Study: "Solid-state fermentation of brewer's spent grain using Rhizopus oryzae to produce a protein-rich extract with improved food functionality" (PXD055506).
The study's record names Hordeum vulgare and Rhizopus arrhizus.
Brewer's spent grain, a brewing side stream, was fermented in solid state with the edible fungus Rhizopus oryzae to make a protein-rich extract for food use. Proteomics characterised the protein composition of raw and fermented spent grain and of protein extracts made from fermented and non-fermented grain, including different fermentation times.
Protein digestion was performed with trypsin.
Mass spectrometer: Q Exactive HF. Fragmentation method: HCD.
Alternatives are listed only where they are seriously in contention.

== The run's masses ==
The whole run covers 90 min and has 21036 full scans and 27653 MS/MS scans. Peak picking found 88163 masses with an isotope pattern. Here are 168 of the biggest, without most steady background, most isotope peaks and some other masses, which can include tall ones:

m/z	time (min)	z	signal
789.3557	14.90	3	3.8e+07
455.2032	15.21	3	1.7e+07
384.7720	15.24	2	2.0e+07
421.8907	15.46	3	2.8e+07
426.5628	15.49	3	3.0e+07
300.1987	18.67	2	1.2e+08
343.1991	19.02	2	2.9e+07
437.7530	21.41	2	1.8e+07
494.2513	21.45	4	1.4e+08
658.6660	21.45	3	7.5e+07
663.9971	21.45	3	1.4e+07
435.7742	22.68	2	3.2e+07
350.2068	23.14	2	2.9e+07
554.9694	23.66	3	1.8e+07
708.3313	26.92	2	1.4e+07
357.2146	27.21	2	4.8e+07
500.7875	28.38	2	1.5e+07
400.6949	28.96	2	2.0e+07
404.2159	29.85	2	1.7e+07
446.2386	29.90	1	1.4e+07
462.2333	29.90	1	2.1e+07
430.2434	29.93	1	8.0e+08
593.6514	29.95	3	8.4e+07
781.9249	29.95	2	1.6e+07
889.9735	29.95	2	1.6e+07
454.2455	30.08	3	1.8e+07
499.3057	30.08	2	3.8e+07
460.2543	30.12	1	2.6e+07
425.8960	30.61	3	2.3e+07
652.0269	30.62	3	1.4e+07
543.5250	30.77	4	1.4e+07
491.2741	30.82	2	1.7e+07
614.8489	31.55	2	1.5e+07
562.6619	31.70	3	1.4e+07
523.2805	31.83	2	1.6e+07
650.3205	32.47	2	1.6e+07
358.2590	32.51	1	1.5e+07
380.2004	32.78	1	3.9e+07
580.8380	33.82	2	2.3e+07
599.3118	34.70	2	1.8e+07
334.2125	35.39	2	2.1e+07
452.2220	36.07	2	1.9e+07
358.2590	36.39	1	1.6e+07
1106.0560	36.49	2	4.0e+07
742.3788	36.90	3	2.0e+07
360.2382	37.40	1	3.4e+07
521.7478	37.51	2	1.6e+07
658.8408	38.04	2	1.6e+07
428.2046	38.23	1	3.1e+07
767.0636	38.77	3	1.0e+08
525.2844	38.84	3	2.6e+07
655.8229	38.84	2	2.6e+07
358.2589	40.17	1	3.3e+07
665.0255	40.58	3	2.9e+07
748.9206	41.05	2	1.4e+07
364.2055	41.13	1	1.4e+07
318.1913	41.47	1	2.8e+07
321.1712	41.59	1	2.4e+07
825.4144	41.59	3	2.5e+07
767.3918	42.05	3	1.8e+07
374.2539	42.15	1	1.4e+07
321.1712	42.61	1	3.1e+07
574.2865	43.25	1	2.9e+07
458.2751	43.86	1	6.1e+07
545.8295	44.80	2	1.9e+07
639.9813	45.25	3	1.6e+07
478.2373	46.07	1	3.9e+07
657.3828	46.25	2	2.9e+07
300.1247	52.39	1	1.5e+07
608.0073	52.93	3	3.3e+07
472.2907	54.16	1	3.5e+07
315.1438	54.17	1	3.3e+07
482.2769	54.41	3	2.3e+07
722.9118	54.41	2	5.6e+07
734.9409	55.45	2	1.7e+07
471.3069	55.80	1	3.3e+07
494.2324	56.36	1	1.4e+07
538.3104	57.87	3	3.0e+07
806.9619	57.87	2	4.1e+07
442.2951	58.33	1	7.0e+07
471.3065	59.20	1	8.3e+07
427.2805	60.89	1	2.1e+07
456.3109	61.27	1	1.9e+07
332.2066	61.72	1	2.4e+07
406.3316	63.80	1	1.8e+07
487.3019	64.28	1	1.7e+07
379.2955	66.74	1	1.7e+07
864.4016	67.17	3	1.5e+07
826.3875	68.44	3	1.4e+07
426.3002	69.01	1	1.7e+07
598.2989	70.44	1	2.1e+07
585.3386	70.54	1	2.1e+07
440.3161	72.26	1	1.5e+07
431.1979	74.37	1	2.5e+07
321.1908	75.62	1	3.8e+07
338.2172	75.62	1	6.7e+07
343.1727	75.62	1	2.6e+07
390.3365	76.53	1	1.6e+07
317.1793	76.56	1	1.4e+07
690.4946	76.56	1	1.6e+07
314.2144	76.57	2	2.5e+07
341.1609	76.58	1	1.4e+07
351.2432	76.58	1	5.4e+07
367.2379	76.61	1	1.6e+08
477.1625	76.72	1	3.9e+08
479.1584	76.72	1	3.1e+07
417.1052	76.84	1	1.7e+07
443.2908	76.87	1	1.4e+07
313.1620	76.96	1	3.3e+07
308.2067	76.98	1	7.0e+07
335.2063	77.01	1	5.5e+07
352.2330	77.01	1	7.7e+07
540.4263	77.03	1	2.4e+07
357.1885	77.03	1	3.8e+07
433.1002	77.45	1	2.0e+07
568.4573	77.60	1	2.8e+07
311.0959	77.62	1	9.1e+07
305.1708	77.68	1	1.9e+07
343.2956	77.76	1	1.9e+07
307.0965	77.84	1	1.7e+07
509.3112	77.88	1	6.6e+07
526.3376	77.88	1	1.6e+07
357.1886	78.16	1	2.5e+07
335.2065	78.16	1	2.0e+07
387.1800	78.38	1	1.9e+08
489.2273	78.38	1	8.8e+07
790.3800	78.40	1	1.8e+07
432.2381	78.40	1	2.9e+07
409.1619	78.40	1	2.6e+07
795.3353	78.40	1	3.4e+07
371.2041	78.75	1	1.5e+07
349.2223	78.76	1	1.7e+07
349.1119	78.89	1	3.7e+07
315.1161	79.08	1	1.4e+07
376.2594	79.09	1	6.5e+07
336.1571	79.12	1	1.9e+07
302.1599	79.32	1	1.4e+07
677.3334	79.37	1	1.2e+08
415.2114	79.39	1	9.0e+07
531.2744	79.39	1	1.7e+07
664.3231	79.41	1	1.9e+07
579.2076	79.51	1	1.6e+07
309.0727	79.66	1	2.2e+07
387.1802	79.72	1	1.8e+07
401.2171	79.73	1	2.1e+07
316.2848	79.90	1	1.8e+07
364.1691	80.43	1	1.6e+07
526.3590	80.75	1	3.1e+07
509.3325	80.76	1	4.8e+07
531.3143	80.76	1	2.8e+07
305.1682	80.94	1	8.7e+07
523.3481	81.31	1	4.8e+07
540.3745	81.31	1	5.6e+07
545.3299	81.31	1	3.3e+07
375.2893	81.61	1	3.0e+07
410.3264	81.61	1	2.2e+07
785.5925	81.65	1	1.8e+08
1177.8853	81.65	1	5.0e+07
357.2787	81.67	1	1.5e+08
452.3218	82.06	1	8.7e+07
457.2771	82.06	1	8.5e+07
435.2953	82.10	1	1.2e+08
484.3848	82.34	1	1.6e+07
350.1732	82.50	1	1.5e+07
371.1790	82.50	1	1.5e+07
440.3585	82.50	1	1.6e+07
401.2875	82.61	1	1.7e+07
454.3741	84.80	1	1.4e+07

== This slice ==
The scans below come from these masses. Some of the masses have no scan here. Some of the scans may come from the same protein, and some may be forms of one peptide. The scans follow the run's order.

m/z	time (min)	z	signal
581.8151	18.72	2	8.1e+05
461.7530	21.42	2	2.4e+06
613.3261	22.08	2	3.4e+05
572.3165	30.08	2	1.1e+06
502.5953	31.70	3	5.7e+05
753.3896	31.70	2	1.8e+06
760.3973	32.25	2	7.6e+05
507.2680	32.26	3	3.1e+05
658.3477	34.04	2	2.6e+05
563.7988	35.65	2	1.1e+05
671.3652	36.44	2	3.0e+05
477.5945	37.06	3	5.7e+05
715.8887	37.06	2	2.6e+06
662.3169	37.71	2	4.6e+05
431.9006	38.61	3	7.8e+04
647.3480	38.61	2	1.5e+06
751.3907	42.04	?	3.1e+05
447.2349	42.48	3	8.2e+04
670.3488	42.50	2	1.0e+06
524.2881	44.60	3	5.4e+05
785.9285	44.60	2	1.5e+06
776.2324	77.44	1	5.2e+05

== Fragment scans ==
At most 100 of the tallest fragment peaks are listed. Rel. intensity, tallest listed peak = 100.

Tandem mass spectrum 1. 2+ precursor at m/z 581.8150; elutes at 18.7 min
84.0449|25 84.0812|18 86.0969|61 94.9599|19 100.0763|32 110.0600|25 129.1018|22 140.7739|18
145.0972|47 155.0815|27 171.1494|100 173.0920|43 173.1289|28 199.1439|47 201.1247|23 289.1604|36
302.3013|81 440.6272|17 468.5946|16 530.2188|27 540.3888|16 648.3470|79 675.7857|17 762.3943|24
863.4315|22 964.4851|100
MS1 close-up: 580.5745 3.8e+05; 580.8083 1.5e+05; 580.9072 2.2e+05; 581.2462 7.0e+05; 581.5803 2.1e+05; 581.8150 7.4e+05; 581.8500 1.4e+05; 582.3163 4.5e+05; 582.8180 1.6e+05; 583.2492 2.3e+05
ID: VVTTNPQTFR (prob. 90%)
Source protein: Bowman-Birk serine protease inhibitors family domain-containing protein (LOC123412986, A0A8I6WDM0, Hordeum vulgare)
Annotated peaks: 84.04 immonium Q-NH3 | 171.15 a2 | 199.14 b2 | 648.35 y5 | 762.39 y6 | 863.43 y7 | 964.49 y8

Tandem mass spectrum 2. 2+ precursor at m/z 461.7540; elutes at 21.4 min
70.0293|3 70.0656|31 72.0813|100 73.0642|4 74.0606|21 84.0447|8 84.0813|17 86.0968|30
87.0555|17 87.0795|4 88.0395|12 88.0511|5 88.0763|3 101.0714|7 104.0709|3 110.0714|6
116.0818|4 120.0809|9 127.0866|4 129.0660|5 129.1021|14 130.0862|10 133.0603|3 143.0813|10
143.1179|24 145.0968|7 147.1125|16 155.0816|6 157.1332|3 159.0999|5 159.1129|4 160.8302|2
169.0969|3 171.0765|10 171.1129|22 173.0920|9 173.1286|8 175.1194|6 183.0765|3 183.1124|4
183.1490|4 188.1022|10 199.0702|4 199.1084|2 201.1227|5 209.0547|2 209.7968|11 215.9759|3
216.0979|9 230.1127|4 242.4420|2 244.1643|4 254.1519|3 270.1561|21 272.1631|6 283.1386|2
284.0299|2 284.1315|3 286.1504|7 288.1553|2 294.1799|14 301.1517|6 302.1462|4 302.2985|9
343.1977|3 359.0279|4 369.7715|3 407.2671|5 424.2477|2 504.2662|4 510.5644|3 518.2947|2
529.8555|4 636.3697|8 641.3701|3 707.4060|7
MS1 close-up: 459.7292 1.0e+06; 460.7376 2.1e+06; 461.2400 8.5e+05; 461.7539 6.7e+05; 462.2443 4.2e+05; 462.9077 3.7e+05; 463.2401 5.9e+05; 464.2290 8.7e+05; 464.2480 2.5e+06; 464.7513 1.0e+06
ID: NTATQLFK (prob. 95%)
Source protein: 60S ribosomal protein L8 (G6F51_005726, A0A9P7CBE4)
Annotated peaks: 74.06 immonium T | 84.04 immonium Q-NH3 | 84.08 immonium K-NH3 | 86.10 immonium L/I | 87.06 a1 | 101.07 immonium Q | 120.08 immonium F | 129.10 y1-H2O | 130.09 y1-NH3 | 147.11 y1 | 188.10 a2 | 199.07 b2-NH3 | 216.10 b2 | 283.14 int(ATQ-H2O) | 294.18 y2 | 301.15 int(ATQ) | 343.20 int(TQL) | 407.27 y3 | 518.29 y4-NH3 | 636.37 y5 | 707.41 y6

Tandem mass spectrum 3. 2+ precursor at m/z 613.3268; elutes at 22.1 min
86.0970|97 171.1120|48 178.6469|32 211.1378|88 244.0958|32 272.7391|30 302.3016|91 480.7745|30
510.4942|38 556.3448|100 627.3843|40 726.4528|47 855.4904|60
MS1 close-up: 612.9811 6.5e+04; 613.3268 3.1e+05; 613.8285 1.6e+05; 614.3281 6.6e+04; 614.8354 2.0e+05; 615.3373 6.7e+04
ID: GDPTEVAPALQK (prob. 90%)
Source protein: RPEL repeat protein (G6F64_009780, A0A9P7BP99)
Annotated peaks: 86.10 immonium L/I | 171.11 int(VA) | 556.34 y5 | 627.38 y6 | 726.45 y7 | 855.49 y8

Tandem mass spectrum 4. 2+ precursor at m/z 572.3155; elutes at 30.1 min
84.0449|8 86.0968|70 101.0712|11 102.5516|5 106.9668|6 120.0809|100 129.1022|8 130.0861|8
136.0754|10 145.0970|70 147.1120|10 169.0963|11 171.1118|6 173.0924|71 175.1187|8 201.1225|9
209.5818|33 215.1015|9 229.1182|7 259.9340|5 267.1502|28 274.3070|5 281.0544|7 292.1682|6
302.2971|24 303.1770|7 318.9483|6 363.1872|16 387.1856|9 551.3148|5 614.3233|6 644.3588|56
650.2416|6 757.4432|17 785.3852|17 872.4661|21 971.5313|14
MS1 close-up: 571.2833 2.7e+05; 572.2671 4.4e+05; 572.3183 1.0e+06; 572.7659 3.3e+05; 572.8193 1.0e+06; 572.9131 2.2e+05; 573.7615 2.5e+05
ID: TAVDLPALSEK (prob. 99%)
Source protein: Pyruvate kinase (G6F51_002032, A0A9P7BPR3)
Annotated peaks: 84.04 immonium E-H2O | 86.10 immonium L/I | 129.10 y1-H2O | 130.09 y1-NH3 | 145.10 a2 | 147.11 y1 | 169.10 int(PA) | 171.11 int(AV) | 173.09 b2 | 201.12 int(LS) | 215.10 int(VD) | 229.12 int(DL) | 363.19 y3 | 387.19 b4 | 644.36 y6 | 757.44 y7 | 872.47 y8 | 971.53 y9

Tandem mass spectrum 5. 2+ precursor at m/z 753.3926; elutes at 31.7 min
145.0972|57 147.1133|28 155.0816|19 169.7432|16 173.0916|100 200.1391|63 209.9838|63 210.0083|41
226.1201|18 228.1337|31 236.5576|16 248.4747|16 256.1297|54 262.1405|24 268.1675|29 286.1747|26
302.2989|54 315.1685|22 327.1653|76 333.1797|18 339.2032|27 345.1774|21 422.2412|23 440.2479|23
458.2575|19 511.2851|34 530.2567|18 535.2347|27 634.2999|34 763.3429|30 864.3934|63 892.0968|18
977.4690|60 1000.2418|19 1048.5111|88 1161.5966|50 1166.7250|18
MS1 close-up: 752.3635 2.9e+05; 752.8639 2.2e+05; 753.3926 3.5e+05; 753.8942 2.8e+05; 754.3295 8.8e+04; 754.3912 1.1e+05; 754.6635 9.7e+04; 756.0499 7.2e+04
ID: TATALALTEVSDADK (prob. 99%)
Source protein: a variant or close relative of 60S ribosomal protein L8 (G6F51_005726, A0A9P7CBE4)
Annotated peaks: 145.10 a2 | 147.11 y1 | 155.08 b2-H2O | 173.09 b2 | 256.13 b3-H2O | 262.14 y2 | 286.17 int(TAL) | 315.17 y3-H2O | 327.17 b4-H2O | 333.18 y3 | 345.18 b4 | 440.25 b5-H2O | 458.26 b5 | 511.29 b6-H2O | 535.23 y5 | 634.30 y6 | 763.34 y7 | 864.39 y8 | 977.47 y9 | 1048.51 y10 | 1161.60 y11

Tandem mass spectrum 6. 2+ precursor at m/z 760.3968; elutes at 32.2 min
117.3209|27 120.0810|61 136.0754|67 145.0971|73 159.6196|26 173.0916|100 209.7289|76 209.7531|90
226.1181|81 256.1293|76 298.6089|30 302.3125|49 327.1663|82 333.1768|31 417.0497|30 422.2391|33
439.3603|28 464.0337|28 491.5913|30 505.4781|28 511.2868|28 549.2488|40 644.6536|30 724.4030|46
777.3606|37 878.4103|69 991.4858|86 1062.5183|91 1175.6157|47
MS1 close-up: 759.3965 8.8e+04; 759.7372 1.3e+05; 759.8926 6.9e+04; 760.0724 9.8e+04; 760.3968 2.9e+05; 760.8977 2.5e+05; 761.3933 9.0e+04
ID: TATALALTEVSEADK (prob. 99%)
Source protein: 60S ribosomal protein L8 (G6F51_005726, A0A9P7CBE4)
Annotated peaks: 145.10 a2 | 173.09 b2 | 256.13 b3-H2O | 327.17 b4-H2O | 333.18 y3 | 511.29 b6-H2O | 549.25 y5 | 777.36 y7 | 878.41 y8 | 991.49 y9 | 1062.52 y10 | 1175.62 y11

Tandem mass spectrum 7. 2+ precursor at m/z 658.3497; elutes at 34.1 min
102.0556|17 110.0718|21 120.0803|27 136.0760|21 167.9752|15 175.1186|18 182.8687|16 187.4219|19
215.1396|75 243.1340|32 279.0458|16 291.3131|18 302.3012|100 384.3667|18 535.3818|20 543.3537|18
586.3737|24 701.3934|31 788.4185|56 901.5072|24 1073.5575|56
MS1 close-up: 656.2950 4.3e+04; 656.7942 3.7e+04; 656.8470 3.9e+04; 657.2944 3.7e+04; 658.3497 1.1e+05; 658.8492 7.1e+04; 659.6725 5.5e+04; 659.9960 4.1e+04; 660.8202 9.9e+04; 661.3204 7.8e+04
ID: LEGDISDLNAIR (prob. 99%)
Source protein: Dihydrolipoamide acetyltransferase component of pyruvate dehydrogenase complex (G6F51_006651, A0A9P6YAJ0)
Annotated peaks: 102.06 immonium E | 175.12 y1 | 215.14 a2 | 243.13 b2 | 701.39 y6 | 788.42 y7 | 901.51 y8 | 1073.56 y10

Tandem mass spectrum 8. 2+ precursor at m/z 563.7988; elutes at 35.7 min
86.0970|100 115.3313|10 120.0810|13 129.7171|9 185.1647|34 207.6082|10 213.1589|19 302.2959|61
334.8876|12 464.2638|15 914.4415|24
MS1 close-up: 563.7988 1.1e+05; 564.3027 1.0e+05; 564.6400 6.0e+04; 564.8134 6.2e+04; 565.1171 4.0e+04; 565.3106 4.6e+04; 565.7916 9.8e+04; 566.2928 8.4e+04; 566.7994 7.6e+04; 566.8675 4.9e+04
ID: IVTSFDAFAR (prob. 60%)
Source protein: ATP phosphoribosyltransferase (G6F51_001575, A0A9P6YLQ8), if the peptide is right
Annotated peaks: 86.10 immonium L/I | 120.08 immonium F | 185.16 a2 | 213.16 b2 | 464.26 y4 | 914.44 y8

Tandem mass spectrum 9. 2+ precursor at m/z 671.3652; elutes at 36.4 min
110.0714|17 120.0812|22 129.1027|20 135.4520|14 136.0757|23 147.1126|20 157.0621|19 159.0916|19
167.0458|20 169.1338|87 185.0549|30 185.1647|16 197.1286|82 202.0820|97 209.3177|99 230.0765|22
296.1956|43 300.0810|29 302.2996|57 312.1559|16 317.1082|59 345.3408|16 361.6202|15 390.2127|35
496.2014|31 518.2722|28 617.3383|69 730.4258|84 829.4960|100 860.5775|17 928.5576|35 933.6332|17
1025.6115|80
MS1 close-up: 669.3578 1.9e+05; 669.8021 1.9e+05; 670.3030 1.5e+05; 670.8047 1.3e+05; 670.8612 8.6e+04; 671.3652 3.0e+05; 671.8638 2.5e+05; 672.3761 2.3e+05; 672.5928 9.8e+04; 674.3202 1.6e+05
ID: SNDPVVIVQGWK (prob. 99%)
Source protein: Pyruvate kinase (G6F51_002032, A0A9P7BPR3)
Annotated peaks: 129.10 y1-H2O | 147.11 y1 | 159.09 immonium W | 169.13 int(PV-CO) | 185.05 b2-NH3 | 197.13 int(PV) | 202.08 b2 | 230.08 int(ND) | 296.20 int(PVV) | 300.08 b3-NH3 | 312.16 int(DPV) | 317.11 b3 | 390.21 y3 | 496.20 b5-NH3 | 518.27 y4 | 617.34 y5 | 730.43 y6 | 829.50 y7 | 928.56 y8 | 1025.61 y9

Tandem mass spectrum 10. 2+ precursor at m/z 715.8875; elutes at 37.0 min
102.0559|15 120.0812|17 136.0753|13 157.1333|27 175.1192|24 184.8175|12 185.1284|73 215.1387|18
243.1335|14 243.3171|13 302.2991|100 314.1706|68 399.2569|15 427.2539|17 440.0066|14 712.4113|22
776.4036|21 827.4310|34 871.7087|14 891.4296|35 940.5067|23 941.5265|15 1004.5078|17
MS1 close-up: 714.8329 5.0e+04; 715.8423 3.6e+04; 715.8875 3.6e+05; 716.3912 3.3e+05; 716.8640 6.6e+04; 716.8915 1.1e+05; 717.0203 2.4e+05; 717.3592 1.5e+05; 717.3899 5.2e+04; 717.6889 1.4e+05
ID: LAELIDAGM(ox)NIVR (prob. 98%)
Source protein: Pyruvate kinase (G6F51_002032, A0A9P7BPR3)
Annotated peaks: 102.06 immonium E | 157.13 a2 | 175.12 y1 | 185.13 b2 | 215.14 int(EL-CO) | 243.13 int(EL) | 314.17 b3 | 399.26 a4 | 427.25 b4 | 712.41 y7-CH4SO | 776.40 y7 | 827.43 y8-CH4SO | 891.43 y8 | 1004.51 y9

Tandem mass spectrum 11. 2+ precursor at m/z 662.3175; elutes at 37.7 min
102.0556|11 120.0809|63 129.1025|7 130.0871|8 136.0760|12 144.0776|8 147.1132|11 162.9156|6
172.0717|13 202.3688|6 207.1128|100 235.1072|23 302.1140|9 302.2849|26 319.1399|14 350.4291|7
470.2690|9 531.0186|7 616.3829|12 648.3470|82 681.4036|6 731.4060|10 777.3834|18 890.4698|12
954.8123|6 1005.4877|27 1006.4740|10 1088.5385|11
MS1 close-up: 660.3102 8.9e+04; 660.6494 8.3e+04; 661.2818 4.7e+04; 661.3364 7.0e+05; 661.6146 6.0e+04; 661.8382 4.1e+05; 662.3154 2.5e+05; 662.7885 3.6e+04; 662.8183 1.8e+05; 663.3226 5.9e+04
ID: NGFDLEPGTFAR (prob. 90%)
Source protein: 4-hydroxy-tetrahydrodipicolinate synthase (G6F51_004672, A0A9P6YF02)
Annotated peaks: 102.06 immonium E | 120.08 immonium F | 144.08 a2 | 172.07 b2 | 302.11 b3-NH3 | 319.14 b3 | 648.35 y6 | 777.38 y7 | 890.47 y8 | 1005.49 y9

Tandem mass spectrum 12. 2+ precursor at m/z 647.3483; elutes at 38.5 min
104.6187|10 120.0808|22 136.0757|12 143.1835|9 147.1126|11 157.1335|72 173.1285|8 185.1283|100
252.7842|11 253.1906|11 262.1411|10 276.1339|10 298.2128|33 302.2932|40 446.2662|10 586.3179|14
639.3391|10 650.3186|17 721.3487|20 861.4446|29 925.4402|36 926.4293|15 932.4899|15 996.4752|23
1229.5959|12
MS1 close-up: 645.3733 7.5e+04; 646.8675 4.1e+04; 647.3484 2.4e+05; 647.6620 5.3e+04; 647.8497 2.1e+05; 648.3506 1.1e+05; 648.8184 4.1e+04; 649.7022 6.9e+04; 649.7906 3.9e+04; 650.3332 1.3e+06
ID: ALLAGFAGM(ox)ALDK (prob. 99%)
Source protein: CipC protein (G6F51_007583, A0A9P6Y8I5)
Annotated peaks: 120.08 immonium F | 147.11 y1 | 157.13 a2 | 185.13 b2 | 262.14 y2 | 276.13 int(AGF) | 298.21 b3 | 446.27 y4 | 586.32 y6-CH4SO | 650.32 y6 | 721.35 y7 | 861.44 y9-CH4SO | 925.44 y9 | 996.48 y10

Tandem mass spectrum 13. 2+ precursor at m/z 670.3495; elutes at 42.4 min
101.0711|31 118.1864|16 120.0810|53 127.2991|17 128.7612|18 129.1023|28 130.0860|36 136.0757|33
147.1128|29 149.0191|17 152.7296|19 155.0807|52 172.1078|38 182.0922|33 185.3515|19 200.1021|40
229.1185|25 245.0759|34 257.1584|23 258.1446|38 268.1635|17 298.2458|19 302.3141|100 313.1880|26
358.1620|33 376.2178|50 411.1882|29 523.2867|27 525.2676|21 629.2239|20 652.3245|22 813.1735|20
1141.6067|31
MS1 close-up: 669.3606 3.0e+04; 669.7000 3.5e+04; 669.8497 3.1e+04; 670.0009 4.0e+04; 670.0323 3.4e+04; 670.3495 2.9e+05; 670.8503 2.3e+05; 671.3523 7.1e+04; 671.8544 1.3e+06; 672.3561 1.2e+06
ID: QALDEIFFTQK (prob. 99%)
Source protein: 4-hydroxy-tetrahydrodipicolinate synthase (G6F51_004672, A0A9P6YF02)
Annotated peaks: 101.07 a1 | 120.08 immonium F | 129.10 y1-H2O | 130.09 y1-NH3 | 147.11 y1 | 172.11 a2 | 182.09 b2-H2O | 200.10 b2 | 229.12 int(LD) | 245.08 int(DE) | 257.16 y2-H2O | 258.14 y2-NH3 | 313.19 b3 | 358.16 int(LDE) | 376.22 y3 | 411.19 b4-NH3 | 523.29 y4 | 652.32 b6-H2O

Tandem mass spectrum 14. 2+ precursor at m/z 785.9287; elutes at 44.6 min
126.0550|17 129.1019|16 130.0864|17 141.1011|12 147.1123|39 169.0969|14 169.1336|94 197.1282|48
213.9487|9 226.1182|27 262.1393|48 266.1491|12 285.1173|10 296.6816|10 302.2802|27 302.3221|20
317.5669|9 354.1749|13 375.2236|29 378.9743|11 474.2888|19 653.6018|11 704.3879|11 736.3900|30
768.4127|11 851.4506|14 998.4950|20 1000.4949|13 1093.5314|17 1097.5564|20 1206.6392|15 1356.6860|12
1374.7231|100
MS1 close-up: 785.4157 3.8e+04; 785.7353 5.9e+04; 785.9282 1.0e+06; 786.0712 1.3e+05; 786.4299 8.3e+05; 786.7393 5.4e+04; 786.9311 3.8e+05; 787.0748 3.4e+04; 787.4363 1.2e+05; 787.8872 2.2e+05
ID: VPPALNQFTEVLDK (prob. 99%)
Source protein: 60S ribosomal protein L8 (G6F51_005726, A0A9P7CBE4)
Annotated peaks: 129.10 y1-H2O | 130.09 y1-NH3 | 141.10 int(PA-CO) | 147.11 y1 | 169.10 int(PA) | 169.13 a2 | 197.13 b2 | 262.14 y2 | 266.15 int(PPA) | 375.22 y3 | 474.29 y4 | 704.39 y6 | 736.39 y13 2+ | 851.45 y7 | 1097.56 b10 | 1206.64 y10 | 1374.72 y12

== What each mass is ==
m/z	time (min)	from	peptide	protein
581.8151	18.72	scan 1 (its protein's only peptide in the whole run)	VVTTNPQTFR	Bowman-Birk serine protease inhibitors family domain-containing protein (A0A8I6WDM0) (rests on one peptide)
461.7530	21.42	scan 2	NTATQLFK	60S ribosomal protein L8 (A0A9P7CBE4)
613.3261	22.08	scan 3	GDPTEVAPALQK	RPEL repeat protein (A0A9P7BP99)
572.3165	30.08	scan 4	TAVDLPALSEK	Pyruvate kinase (A0A9P7BPR3)
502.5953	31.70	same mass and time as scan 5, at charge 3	TATALALTEVSDADK	a variant or close relative of 60S ribosomal protein L8 (A0A9P7CBE4)
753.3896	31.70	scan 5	TATALALTEVSDADK	a variant or close relative of 60S ribosomal protein L8 (A0A9P7CBE4)
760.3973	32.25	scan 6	TATALALTEVSEADK	60S ribosomal protein L8 (A0A9P7CBE4)
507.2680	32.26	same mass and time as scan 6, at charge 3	TATALALTEVSEADK	60S ribosomal protein L8 (A0A9P7CBE4)
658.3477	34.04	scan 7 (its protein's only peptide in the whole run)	LEGDISDLNAIR	Dihydrolipoamide acetyltransferase component of pyruvate dehydrogenase complex (A0A9P6YAJ0) (rests on one peptide)
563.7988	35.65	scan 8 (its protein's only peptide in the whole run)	IVTSFDAFAR (uncertain)	ATP phosphoribosyltransferase (A0A9P6YLQ8), if the peptide is right (rests on one peptide)
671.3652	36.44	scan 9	SNDPVVIVQGWK	Pyruvate kinase (A0A9P7BPR3)
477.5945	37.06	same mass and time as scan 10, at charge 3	LAELIDAGM(ox)NIVR	Pyruvate kinase (A0A9P7BPR3)
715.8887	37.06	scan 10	LAELIDAGM(ox)NIVR	Pyruvate kinase (A0A9P7BPR3)
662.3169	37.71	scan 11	NGFDLEPGTFAR	4-hydroxy-tetrahydrodipicolinate synthase (A0A9P6YF02)
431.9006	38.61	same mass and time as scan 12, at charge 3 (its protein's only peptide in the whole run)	ALLAGFAGM(ox)ALDK	CipC protein (A0A9P6Y8I5) (rests on one peptide)
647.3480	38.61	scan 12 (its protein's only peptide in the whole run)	ALLAGFAGM(ox)ALDK	CipC protein (A0A9P6Y8I5) (rests on one peptide)
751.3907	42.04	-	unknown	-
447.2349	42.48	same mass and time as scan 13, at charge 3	QALDEIFFTQK	4-hydroxy-tetrahydrodipicolinate synthase (A0A9P6YF02)
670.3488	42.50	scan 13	QALDEIFFTQK	4-hydroxy-tetrahydrodipicolinate synthase (A0A9P6YF02)
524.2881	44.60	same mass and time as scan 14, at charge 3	VPPALNQFTEVLDK	60S ribosomal protein L8 (A0A9P7CBE4)
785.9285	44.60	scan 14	VPPALNQFTEVLDK	60S ribosomal protein L8 (A0A9P7CBE4)
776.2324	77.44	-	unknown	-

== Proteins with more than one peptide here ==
- Scans 2, 5, 6 and 14: 4 peptides of 60S ribosomal protein L8 (G6F51_005726, A0A9P7CBE4) or of its close relatives.
- Scans 4, 9 and 10: 3 peptides of Pyruvate kinase (G6F51_002032, A0A9P7BPR3). These scans cover residues 50-62, 196-206 and 487-498 of its 513 residues.
- Scans 11 and 13: 2 peptides of 4-hydroxy-tetrahydrodipicolinate synthase (G6F51_004672, A0A9P6YF02). These scans cover residues 142-153 and 285-295 of its 295 residues.